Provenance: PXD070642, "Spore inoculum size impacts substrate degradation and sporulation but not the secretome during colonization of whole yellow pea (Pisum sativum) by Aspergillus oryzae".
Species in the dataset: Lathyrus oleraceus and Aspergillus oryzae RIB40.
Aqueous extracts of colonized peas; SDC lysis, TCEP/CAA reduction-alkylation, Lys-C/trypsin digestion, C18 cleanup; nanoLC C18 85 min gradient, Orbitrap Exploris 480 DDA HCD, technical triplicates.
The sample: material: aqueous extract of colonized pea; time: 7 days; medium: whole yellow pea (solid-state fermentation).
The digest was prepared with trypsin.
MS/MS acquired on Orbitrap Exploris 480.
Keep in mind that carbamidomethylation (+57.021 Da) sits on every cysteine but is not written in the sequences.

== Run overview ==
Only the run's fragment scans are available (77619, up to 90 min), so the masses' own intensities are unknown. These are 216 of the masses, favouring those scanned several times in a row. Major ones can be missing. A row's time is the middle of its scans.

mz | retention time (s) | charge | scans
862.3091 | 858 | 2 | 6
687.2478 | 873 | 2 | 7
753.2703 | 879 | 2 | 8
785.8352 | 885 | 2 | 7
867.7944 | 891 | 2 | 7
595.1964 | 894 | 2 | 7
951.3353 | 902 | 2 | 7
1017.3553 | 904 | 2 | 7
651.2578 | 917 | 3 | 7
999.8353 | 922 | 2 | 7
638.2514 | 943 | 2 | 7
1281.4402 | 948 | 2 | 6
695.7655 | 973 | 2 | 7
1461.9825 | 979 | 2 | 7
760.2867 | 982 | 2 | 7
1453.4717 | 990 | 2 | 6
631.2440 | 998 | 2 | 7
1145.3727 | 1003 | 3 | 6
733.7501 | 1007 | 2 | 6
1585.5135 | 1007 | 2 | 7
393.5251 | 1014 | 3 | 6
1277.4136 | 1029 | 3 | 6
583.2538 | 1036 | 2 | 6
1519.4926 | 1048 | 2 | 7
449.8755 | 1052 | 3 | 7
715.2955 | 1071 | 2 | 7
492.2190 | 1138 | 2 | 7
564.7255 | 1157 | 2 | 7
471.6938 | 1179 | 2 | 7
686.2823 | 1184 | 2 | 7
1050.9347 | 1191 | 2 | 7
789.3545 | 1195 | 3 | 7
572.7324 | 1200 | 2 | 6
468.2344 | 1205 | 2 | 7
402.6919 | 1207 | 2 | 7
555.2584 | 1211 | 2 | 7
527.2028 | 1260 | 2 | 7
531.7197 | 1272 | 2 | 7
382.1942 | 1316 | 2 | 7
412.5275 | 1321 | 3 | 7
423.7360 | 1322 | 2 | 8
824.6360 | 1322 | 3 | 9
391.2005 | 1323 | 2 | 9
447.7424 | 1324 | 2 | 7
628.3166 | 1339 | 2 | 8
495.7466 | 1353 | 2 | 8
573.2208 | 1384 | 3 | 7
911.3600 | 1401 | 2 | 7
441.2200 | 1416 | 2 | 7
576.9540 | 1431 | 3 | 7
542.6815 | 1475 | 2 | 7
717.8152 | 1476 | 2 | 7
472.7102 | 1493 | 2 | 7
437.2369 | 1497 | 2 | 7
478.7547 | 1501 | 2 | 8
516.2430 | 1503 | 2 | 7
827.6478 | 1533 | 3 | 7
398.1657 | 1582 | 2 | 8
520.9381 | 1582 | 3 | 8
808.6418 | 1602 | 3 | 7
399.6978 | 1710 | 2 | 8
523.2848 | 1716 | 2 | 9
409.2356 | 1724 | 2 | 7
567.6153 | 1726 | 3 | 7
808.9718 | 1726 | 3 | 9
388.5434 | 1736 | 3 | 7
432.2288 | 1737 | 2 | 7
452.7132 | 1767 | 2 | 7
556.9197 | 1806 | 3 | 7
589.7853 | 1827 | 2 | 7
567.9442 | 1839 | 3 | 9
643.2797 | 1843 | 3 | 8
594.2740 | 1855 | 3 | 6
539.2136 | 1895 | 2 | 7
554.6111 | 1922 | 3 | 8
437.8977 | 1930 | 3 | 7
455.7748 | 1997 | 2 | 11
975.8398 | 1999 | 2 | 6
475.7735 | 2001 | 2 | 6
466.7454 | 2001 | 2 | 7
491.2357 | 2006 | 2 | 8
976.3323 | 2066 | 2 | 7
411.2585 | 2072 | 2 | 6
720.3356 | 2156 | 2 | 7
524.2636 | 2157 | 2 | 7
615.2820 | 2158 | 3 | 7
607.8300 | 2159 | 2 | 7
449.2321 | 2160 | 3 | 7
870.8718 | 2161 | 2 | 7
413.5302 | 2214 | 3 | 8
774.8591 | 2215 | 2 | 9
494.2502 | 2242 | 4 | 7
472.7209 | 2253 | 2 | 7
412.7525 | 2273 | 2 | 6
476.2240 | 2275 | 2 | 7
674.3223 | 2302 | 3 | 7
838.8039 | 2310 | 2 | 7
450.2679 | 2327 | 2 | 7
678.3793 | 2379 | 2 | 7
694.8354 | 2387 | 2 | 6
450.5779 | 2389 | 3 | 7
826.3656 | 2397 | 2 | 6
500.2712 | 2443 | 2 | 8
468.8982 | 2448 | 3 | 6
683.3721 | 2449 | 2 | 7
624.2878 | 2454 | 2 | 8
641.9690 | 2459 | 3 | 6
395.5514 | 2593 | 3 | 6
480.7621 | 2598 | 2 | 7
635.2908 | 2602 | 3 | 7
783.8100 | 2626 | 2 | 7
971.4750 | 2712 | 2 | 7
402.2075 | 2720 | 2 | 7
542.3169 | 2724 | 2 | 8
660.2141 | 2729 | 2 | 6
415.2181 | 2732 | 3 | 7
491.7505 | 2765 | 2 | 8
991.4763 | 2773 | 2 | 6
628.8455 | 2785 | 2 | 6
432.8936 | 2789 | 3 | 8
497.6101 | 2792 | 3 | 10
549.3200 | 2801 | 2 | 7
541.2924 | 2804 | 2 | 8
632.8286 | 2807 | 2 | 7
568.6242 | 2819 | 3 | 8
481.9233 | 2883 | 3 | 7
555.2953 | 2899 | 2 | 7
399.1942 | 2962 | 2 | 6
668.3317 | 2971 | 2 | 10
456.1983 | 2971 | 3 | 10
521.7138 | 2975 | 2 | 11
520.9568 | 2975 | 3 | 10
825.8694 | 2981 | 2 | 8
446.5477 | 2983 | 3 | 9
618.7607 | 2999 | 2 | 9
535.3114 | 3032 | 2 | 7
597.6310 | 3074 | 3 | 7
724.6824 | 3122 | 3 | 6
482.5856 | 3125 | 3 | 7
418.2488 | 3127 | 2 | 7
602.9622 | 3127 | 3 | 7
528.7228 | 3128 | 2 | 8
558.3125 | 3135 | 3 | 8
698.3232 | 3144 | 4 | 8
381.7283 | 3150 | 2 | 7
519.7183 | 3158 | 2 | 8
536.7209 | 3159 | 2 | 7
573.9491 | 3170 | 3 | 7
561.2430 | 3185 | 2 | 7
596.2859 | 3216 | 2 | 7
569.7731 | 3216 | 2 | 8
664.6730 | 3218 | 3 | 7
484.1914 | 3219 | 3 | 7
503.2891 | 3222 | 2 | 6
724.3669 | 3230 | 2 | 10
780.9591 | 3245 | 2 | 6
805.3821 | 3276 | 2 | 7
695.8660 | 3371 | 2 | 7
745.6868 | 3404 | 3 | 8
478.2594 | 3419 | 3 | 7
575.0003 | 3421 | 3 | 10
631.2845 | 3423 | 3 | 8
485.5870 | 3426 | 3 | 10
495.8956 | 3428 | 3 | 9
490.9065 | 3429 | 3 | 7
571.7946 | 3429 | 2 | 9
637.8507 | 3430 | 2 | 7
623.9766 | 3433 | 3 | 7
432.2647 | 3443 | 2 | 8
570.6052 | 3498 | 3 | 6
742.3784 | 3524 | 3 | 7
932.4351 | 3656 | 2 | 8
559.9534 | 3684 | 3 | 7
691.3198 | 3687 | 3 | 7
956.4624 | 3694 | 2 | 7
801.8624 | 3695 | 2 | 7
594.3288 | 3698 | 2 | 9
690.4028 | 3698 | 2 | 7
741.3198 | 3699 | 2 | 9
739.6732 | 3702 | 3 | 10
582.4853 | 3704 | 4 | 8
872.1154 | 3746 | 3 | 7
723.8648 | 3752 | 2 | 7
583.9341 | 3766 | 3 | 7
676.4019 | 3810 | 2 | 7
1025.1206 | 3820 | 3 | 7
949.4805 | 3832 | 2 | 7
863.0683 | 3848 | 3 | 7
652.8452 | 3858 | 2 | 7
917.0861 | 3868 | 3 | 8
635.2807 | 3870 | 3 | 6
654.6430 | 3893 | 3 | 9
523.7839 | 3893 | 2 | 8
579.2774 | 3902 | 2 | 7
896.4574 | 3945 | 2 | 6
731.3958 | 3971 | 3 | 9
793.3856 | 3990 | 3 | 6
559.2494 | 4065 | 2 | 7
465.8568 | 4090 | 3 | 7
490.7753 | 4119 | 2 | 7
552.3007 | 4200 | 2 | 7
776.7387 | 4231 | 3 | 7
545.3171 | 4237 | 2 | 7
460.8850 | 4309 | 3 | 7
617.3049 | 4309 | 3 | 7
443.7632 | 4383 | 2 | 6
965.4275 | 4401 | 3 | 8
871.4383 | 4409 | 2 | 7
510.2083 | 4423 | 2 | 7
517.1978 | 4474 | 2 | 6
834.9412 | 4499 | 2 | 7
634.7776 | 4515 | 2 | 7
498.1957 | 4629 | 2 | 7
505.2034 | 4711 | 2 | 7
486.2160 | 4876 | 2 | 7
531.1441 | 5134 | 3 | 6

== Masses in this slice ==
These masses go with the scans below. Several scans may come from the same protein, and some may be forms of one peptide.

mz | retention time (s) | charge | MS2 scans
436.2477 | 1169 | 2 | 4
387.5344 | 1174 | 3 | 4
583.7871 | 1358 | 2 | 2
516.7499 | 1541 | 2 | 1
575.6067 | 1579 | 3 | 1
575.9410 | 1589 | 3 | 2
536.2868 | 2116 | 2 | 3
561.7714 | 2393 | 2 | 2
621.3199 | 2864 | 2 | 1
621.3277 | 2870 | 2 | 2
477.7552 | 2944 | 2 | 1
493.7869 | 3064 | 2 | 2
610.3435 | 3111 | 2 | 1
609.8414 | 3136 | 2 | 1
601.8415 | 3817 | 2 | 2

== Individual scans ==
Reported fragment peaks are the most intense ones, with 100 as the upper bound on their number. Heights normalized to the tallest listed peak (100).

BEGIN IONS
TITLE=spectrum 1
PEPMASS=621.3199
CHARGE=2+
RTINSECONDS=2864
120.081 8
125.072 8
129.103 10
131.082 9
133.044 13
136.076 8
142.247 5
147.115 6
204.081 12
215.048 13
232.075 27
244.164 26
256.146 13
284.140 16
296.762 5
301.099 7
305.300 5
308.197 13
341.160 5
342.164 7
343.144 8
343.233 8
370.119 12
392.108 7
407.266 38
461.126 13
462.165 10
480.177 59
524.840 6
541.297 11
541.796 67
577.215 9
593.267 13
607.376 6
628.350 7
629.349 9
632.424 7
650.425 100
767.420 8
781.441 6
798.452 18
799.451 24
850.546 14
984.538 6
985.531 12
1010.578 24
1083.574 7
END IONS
Peptide candidates:
  ACCSIPPIVPK: 99%
Fragment annotation:
y6 650.425
internal-PPIV 407.266
b2 232.075
y2 244.164
y9 1010.578
y8 850.546
C(cam) immonium 133.044
b4-18 461.126
internal-IPP 308.197
a2 204.081
y1-18 129.103
y3 343.233
b3 392.108
y1 147.115

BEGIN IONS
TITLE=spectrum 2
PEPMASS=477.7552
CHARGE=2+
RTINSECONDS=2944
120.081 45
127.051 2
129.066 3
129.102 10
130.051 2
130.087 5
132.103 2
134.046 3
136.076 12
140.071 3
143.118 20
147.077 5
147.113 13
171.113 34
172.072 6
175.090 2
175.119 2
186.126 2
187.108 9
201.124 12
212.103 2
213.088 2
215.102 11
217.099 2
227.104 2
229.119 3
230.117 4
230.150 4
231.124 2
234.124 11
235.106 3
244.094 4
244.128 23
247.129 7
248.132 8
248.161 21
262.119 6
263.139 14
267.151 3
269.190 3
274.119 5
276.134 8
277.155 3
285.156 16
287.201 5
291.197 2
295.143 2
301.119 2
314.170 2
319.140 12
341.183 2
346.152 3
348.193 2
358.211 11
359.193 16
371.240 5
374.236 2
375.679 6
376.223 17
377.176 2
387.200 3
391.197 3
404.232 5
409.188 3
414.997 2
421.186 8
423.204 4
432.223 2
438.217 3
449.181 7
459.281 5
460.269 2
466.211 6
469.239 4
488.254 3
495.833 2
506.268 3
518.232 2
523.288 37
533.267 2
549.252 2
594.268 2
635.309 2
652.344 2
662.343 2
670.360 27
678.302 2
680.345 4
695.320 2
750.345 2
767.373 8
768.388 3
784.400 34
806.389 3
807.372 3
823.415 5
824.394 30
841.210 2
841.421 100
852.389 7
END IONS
Peptide candidates:
  LGNFFQTK: 99%
Fragment annotation:
y7 841.421
F immonium 120.081
y4 523.288
b2 171.113
y6 784.400
y7-17 824.394
y5 670.360
y2 248.161
a2 143.118
y3 376.223
b3 285.156
y3-17 359.193
y1 147.113
internal-GNF 319.140
internal-NF-28 234.124
y3-18 358.211
y1-18 129.102
y6-17 767.373
internal-FQ 276.134
internal-GNFF 466.211
internal-GN 172.072
internal-NF 262.119
y1-17 130.087
a4 404.232
y7-18 823.415
internal-FFQ 423.204
precursor-17(2+) 469.239
y2-18 230.150
internal-NFF 409.188
internal-FF-28 267.151
y5-18 652.344
b4 432.223
internal-FF 295.143

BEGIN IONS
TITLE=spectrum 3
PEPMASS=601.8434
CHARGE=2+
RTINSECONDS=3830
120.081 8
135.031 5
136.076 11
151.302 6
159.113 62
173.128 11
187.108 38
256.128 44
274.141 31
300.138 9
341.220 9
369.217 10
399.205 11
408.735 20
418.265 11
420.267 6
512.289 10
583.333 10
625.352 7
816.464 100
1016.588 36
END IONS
Peptide candidates:
  SVSIPMAVLASK: 90%
Fragment annotation:
y8 816.464
a2 159.113
b3-18 256.128
b2 187.108
y10 1016.588
b3 274.141
y8(2+) 408.735
internal-PMAV 399.205
y4 418.265
internal-PMAVL 512.289
b4-18 369.217
internal-PMA 300.138

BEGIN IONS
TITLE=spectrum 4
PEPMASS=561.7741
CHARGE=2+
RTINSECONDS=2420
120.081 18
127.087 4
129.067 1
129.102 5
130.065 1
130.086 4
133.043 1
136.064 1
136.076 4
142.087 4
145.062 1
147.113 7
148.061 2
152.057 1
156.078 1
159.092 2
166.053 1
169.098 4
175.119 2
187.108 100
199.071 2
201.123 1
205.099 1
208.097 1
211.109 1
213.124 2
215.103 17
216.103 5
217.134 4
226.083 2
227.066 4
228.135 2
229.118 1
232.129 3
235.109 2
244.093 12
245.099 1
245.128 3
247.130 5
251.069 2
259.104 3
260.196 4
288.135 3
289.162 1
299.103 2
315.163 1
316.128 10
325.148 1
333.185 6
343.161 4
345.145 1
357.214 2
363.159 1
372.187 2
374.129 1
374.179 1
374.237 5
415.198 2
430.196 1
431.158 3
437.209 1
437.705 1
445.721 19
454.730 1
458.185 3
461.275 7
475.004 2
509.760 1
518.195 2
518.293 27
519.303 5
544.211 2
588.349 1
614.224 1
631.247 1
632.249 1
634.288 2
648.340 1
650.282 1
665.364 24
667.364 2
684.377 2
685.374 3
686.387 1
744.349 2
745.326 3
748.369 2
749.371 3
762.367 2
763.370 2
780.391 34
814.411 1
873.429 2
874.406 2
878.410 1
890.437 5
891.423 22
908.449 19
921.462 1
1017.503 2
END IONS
Peptide candidates:
  DVQDFGSNLK: 99%
Fragment annotation:
a2 187.108
y7 780.391
y5 518.293
y6 665.364
y8-17 891.423
y8-18(2+) 445.721
y8 908.449
F immonium 120.081
b2 215.103
internal-QD 244.093
y1 147.113
y4 461.275
y6(2+) 333.185
y1-18 129.102
y3 374.237
y8-18 890.437
y1-17 130.086
b3 343.161
y2 260.196
b4 458.185
internal-GSN 259.104
y3-17 357.214
y7-17 763.370
y7-18 762.367
internal-VQ 228.135
internal-GSNL 372.187
y8(2+) 454.730
y6-17 648.340
b3-18 325.148
internal-FG 205.099
internal-GS 145.062
a4 430.196
a3 315.163

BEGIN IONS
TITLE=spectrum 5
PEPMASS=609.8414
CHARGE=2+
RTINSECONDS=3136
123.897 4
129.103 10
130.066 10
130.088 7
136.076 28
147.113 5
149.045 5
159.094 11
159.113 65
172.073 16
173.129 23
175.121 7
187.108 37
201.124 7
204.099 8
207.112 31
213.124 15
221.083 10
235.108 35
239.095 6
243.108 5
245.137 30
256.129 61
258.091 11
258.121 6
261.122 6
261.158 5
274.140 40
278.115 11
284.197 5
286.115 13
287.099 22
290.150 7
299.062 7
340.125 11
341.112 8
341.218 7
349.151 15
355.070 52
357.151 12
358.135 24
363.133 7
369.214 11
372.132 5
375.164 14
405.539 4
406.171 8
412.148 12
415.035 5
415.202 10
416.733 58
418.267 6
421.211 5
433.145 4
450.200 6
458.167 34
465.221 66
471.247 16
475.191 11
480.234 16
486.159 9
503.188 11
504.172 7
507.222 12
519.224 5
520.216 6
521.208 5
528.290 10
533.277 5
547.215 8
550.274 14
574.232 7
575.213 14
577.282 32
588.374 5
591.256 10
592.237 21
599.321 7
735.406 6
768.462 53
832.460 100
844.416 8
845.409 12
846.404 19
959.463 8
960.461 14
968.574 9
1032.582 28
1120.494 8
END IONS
Relative to scan 3, the neutral mass is about 16.00 Da heavier. The peaks in common include that scan's b2, b3 and y4. Moved by the same mass, divided by the ion's charge: that scan's y8 to 832.460, y8(2+) to 416.733, y10 to 1032.582.
Peptide candidates:
  SVSIPM[Oxidation]AVLASK: 99%
Fragment annotation:
y8 832.460
a2 159.113
b3-18 256.129
y8(2+) 416.733
y8-64 768.462
b3 274.140
b2 187.108
y10 1032.582
b4-18 369.214
internal-PM[Oxidation]AV 415.202
y1-18 129.103
y10-64 968.574
internal-PM[Oxidation]AVLA 599.321
y1-17 130.088
y4 418.267
y7 735.406
internal-AVL 284.197
y1 147.113
y6 588.374

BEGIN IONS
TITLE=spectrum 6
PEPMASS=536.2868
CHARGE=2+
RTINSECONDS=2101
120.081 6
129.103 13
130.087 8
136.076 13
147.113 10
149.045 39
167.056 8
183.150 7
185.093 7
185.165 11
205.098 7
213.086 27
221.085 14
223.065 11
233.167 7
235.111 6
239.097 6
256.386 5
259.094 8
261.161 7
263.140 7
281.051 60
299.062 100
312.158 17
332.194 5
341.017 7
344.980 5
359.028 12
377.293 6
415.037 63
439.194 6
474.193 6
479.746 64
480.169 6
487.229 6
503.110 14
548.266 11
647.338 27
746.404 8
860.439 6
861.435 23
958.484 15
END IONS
Peptide candidates:
  IPDVVSEANK: 99%
Fragment annotation:
y9(2+) 479.746
y6 647.338
y8 861.435
internal-PDV 312.158
y9 958.484
y1-18 129.103
y5 548.266
y1 147.113
y1-17 130.087
y7 746.404
a2 183.150
y3 332.194

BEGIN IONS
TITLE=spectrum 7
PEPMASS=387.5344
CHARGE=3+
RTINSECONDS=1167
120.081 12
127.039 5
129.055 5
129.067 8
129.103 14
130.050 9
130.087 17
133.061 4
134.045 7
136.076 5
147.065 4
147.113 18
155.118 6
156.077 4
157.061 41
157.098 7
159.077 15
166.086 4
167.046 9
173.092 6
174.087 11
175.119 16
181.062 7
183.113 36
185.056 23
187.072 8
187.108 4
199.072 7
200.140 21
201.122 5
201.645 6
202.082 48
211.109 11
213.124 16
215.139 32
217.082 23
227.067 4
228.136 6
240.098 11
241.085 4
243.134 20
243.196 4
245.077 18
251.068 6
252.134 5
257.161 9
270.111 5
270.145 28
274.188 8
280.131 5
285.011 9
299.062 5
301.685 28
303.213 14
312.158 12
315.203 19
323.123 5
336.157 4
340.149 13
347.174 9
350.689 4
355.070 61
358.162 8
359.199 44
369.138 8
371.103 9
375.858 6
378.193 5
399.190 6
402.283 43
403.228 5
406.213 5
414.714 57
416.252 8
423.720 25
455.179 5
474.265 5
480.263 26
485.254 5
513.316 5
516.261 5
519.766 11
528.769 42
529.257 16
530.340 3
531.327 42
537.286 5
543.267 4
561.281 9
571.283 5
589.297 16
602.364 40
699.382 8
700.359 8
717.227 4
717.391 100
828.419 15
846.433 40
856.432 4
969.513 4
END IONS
Peptide candidates:
  SNLEDAEVRK: 99%
Fragment annotation:
y6 717.391
y7-18(2+) 414.714
b2 202.082
y6(2+) 359.199
y3 402.283
y4 531.327
y9-17(2+) 528.769
y5 602.364
y7 846.433
internal-LE-28 215.139
y5(2+) 301.685
y8(2+) 480.263
y7(2+) 423.720
internal-ED-28 217.082
b2-17 185.056
internal-NL-28 200.140
internal-LE 243.134
y1 147.113
internal-ED 245.077
y1-17 130.087
internal-DA-28 159.077
y7-18 828.419
y2 303.213
y1-18 129.103
internal-LED-18 340.149
a2 174.087
y4-18(2+) 257.161
internal-LED 358.162
y6-17 700.359
internal-DA 187.072
y6-18 699.382
internal-NL 228.136
y3(2+) 201.645
y9(2+) 537.286
y4-18 513.316
internal-ED-18 227.067
y6-17(2+) 350.689

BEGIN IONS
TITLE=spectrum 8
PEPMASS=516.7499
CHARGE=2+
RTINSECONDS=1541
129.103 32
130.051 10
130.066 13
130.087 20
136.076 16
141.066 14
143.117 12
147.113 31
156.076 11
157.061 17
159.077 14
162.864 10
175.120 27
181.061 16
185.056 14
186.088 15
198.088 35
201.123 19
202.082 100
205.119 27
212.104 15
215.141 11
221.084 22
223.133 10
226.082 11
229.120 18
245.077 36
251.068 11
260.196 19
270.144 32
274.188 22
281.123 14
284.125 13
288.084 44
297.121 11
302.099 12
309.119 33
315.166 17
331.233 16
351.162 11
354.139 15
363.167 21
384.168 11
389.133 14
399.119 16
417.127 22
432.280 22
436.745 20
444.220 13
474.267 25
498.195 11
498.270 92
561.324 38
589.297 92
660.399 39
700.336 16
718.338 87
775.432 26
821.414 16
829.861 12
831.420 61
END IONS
Against scan 7, this peptide measures about 128.10 Da lighter. The peaks in common include scan 7's b2. Moved by the same mass: scan 7's y2 to 175.120 (y1 here), y3 to 274.188 (y2 here), y5 to 474.267 (y4 here), y6 to 589.297 (y5 here), y7 to 718.338 (y6 here).
Peptide candidates:
  SNLEDAEVR: 99%
Fragment annotation:
b2 202.082
y5 589.297
y6 718.338
y7 831.420
y1 175.120
y4 474.267
y2 274.188
b3 315.166
b2-17 185.056
y6-17(2+) 351.162

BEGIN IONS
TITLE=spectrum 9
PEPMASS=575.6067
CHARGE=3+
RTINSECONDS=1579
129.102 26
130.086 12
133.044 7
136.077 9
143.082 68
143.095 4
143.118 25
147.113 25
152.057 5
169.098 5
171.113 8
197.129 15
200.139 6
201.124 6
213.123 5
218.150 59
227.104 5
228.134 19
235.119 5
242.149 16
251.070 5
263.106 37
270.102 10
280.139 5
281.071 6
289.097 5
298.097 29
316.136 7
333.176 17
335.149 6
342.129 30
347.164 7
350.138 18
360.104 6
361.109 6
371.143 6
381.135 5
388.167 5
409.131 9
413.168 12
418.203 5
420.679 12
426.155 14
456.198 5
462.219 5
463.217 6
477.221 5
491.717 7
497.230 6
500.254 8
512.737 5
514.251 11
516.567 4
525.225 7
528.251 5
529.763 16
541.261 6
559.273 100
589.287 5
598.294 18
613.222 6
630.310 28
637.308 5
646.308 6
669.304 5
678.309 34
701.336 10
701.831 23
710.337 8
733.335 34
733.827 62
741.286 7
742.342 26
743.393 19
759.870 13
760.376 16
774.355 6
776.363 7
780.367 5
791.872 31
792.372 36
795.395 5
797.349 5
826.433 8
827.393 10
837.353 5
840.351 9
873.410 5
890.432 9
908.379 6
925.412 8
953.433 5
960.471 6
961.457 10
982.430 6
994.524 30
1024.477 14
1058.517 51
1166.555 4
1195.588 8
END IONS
Peptide candidates:
  AAVQCHPAM[Oxidation]LAPEDAK: 99%
Fragment annotation:
y5 559.273
b2 143.082
y13-17(2+) 733.827
y2 218.150
y10 1058.517
y14(2+)+i 792.372
y12(2+) 678.309
y13-18(2+) 733.335
y14(2+) 791.872
y10-64 994.524
internal-PED 342.129
internal-CH 298.097
y6 630.310
y13(2+) 742.342
y1-18 129.102
internal-AV-28 143.118
y1 147.113
internal-VQ 228.134
y7 743.393
y11(2+) 598.294
y3 333.176
b3 242.149
y14-64(2+)+i 760.376
y10(2+) 529.763
internal-QCH 426.155
y14-64(2+) 759.870
y1-17 130.086
internal-APED 413.168
internal-CH-28 270.102
y9 961.457
y15(2+) 827.393
y8 890.432
internal-AV 171.113
y11 1195.588
y13-64(2+) 710.337
internal-PAM[Oxidation]LA 500.254
y8-64 826.433
internal-VQCH 525.225
b9(2+) 491.717
C(cam) immonium 133.044
internal-PAM[Oxidation] 316.136
b9 982.430
y12-64(2+) 646.308
y5-18 541.261
y2-17 201.124
y2-18 200.139
internal-VQC 388.167
y8-17 873.410
y12-18(2+) 669.304
internal-HP 235.119
internal-PE 227.104
internal-QC 289.097
y4 462.219
y14(3+) 528.251
y5(2+) 280.139
b8(2+) 418.203
internal-PA 169.098
y15-64(2+) 795.395
y11-18(2+) 589.287
b11 1166.555

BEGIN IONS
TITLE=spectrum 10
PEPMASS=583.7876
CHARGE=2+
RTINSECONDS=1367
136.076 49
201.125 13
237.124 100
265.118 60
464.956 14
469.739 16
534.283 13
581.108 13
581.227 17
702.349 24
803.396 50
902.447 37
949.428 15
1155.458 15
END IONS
Peptide candidates:
  TYVTGPENASK: 90%
Fragment annotation:
a2 237.124
b2 265.118
y8 803.396
Y immonium 136.076
y9 902.447
y7 702.349
internal-VT 201.125

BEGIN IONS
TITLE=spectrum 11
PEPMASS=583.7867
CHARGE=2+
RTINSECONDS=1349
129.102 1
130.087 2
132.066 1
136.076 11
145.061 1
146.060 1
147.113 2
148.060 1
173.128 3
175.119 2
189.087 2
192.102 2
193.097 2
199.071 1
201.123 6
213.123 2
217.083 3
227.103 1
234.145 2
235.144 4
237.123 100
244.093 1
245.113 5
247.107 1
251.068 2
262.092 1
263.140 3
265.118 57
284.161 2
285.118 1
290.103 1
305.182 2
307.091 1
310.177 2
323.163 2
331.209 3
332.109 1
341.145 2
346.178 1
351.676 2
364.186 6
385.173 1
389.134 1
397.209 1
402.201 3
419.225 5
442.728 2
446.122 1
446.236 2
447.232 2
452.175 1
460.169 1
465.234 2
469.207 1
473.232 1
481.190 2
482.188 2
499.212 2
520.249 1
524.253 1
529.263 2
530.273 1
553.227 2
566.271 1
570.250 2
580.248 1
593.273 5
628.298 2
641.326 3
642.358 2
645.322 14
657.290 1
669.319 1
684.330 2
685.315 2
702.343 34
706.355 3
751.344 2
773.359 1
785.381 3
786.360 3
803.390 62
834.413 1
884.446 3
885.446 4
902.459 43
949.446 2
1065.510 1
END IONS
Same precursor as scan 10 and at about the same time. Shared peaks include scan 10's b2, y7, y8 and y9.
Peptide candidates:
  TYVTGPENASK: 99%
Fragment annotation:
a2 237.123
y8 803.390
b2 265.118
y9 902.459
y7 702.343
y6 645.322
Y immonium 136.076
b3 364.186
internal-VT 201.123
y4 419.225
internal-YV-28 235.144
y8-17 786.360
y8-18 785.381
y9-18 884.446
internal-VT-28 173.128
y8(2+) 402.201
internal-YV 263.140
y6(2+) 323.163
y2 234.145
b4 465.234
y9-18(2+) 442.728
y1 147.113
y1-17 130.087
y6-17 628.298
internal-PENAS 499.212
y7(2+) 351.676
internal-PEN 341.145
y7-17 685.315
y7-18 684.330
y3 305.182
y1-18 129.102
y10-18(2+) 524.253
internal-PE 227.103
internal-EN 244.093
b2-18 247.107
internal-TGPE 385.173
b3-18 346.178
y10 1065.510

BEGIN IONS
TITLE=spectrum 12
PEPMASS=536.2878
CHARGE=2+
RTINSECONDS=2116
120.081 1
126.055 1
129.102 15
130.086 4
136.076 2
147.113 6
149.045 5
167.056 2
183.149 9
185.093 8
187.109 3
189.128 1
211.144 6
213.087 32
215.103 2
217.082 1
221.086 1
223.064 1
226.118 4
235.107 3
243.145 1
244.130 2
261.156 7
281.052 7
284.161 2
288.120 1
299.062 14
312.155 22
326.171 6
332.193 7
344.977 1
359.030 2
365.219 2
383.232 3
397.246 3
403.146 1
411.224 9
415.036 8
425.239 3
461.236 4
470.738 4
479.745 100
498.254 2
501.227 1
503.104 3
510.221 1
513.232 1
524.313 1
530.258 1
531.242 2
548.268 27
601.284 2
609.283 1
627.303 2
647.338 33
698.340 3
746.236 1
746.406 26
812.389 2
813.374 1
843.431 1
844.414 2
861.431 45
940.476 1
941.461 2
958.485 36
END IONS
Same precursor as scan 6 and at about the same time. Recurring here: scan 6's y1, y3, y5, y6, y7, y8, y9 and y9(2+).
Peptide candidates:
  IPDVVSEANK: 99%
Fragment annotation:
y9(2+) 479.745
y8 861.431
y9 958.485
y6 647.338
internal-PD 213.087
y5 548.268
y7 746.406
internal-PDV 312.155
y1-18 129.102
internal-PDVV 411.224
a2 183.149
internal-PD-28 185.093
y3 332.193
y2 261.156
y1 147.113
b2 211.144
b3 326.171
y4 461.236
y9-18(2+) 470.738
y1-17 130.086
internal-VS 187.109
a4 397.246
b4 425.239
y2-17 244.130
internal-PDVVSE 627.303
internal-DV 215.103
y9-17 941.461
y5-17 531.242
internal-PDVVS 498.254
internal-SEA 288.120
y5-18 530.258
y9-18 940.476
b5 524.313
internal-SE 217.082
y2-18 243.145

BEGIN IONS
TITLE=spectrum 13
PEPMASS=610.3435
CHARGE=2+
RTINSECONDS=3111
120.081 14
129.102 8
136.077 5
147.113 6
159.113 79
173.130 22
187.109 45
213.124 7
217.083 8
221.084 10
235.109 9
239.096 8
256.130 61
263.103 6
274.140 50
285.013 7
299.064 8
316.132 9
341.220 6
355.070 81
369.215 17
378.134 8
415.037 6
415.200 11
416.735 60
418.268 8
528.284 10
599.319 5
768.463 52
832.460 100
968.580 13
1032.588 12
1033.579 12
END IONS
Peptide candidates:
  SVSIPM[Oxidation]AVLASK isolated at M+1: 80%
Fragment annotation:
y8 832.460
a2 159.113
b3-18 256.130
y8(2+) 416.735
y8-64 768.463
b3 274.140
b2 187.109
b4-18 369.215
y10-64 968.580
y10 1032.588
internal-PM[Oxidation]AV 415.200
internal-PM[Oxidation]AVL 528.284
internal-PM[Oxidation]A 316.132
y4 418.268
y1-18 129.102
y1 147.113

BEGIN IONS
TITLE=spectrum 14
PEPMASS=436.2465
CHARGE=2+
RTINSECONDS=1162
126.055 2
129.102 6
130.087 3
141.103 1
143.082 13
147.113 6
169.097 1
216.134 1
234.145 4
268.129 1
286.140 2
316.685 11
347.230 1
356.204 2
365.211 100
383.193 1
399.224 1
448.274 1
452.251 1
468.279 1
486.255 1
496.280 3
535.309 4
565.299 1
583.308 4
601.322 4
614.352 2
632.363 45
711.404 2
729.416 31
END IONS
Peptide candidates:
  AAPPSTLSK: 99%
Fragment annotation:
y7(2+) 365.211
y6 632.363
y7 729.416
b2 143.082
y6(2+) 316.685
y1-18 129.102
y1 147.113
internal-PPSTLS 583.308
y5 535.309
y2 234.145
y1-17 130.087
internal-PPSTL 496.280
y7-18(2+) 356.204
y6-18 614.352
y7-18 711.404
internal-PST 286.140
internal-PSTL 399.224
internal-PPST 383.193
internal-AP-28 141.103
internal-PSTLS 486.255
y4 448.274
internal-AP 169.097
internal-PST-18 268.129
y2-18 216.134
y3 347.230

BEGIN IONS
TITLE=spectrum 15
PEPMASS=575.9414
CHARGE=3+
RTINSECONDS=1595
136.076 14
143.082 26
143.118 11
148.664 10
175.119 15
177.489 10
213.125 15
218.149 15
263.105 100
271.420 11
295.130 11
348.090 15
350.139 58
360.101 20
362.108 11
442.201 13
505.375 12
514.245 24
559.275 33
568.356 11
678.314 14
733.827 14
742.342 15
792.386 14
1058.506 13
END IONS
Peptide candidates:
  AAVQCHPAM[Oxidation]LAPEDAK isolated at M+1: 90%
Fragment annotation:
y5 559.275
b2 143.082
y13(2+) 742.342
y2 218.149
y12(2+) 678.314
y13-17(2+) 733.827
y10 1058.506

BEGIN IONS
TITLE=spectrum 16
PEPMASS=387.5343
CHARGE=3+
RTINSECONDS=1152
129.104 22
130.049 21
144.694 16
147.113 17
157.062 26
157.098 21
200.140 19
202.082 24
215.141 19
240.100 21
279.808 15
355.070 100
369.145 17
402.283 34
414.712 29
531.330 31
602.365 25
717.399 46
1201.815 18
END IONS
Same precursor as scan 7 and at about the same time. The peaks in common include scan 7's b2, y1, y3, y4, y5 and y6.
Peptide candidates:
  SNLEDAEVRK: 99%
Fragment annotation:
y6 717.399
y3 402.283
y4 531.330
y7-18(2+) 414.712
y5 602.365
b2 202.082
y1-18 129.104
y1 147.113

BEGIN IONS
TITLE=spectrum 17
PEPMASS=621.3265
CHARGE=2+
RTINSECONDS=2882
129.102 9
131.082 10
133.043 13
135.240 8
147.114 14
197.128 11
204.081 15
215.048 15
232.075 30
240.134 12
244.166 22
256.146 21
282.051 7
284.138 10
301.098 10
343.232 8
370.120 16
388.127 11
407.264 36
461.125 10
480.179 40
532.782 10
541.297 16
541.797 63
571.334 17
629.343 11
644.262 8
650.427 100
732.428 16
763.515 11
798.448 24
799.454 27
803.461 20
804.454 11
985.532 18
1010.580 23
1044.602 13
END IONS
The same precursor as scan 1 and at about the same time. The peaks in common include scan 1's b2, y1, y2, y3, y6 and y9.
Peptide candidates:
  ACCSIPPIVPK: 90%
Fragment annotation:
y6 650.427
b2 232.075
y9 1010.580
y2 244.166
a2 204.081
y1 147.114
C(cam) immonium 133.043
y7 763.515
b4-18 461.125
y1-18 129.102
y3 343.232

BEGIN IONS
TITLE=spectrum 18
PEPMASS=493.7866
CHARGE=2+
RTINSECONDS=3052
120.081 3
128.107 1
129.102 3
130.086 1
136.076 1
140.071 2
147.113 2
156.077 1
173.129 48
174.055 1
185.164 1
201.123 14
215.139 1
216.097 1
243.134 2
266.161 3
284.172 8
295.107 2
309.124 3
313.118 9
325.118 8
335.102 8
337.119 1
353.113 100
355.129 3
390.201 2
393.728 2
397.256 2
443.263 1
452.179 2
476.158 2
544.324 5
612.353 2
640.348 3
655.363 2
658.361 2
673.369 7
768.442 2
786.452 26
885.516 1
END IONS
Peptide candidates:
  TVLEFLHK: 99%
Fragment annotation:
a2 173.129
y6 786.452
b2 201.123
y2 284.172
y5 673.369
y4 544.324
y2-18 266.161
F immonium 120.081
y1-18 129.102
y6(2+) 393.728
internal-LE 243.134
y1 147.113
y3 397.256
internal-LEF 390.201
y6-18 768.442
y5-18 655.363
internal-LE-28 215.139
y1-17 130.086
y7(2+) 443.263
y7 885.516

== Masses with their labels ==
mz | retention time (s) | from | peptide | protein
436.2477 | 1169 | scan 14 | AAPPSTLSK | DNA, SC009 (Q2UU20)
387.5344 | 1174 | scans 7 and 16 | SNLEDAEVRK | DNA, SC009 (Q2UU20)
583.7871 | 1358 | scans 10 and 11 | TYVTGPENASK | DNA, SC009 (Q2UU20)
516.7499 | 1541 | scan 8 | SNLEDAEVR | DNA, SC009 (Q2UU20)
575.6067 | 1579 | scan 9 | AAVQCHPAM[Oxidation]LAPEDAK | DNA, SC009 (Q2UU20)
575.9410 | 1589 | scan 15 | AAVQCHPAM[Oxidation]LAPEDAK isolated at M+1 | DNA, SC009 (Q2UU20)
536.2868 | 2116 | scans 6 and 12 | IPDVVSEANK | DNA, SC009 (Q2UU20)
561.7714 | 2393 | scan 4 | DVQDFGSNLK | DNA, SC009 (Q2UU20)
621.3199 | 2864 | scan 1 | ACCSIPPIVPK | DNA, SC009 (Q2UU20)
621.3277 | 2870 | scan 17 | ACCSIPPIVPK | DNA, SC009 (Q2UU20)
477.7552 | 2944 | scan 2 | LGNFFQTK | DNA, SC009 (Q2UU20)
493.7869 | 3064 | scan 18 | TVLEFLHK | DNA, SC009 (Q2UU20)
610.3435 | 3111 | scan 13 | SVSIPM[Oxidation]AVLASK isolated at M+1 (uncertain) | DNA, SC009 (Q2UU20), if the peptide is right
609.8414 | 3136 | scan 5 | SVSIPM[Oxidation]AVLASK | DNA, SC009 (Q2UU20)
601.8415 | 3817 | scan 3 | SVSIPMAVLASK | DNA, SC009 (Q2UU20)

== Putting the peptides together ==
- Scans 1, 2, 3, 4, 5, 6, 7, 8, 9, 10, 11, 12, 14, 15, 16, 17 and 18: 11 peptides of DNA, SC009 (AO090009000495, Q2UU20). These scans cover residues 7-17, 33-43, 102-128, 163-190, 196-205, 225-234 and 242-249 of its 251 residues. Scan 13 may belong here too.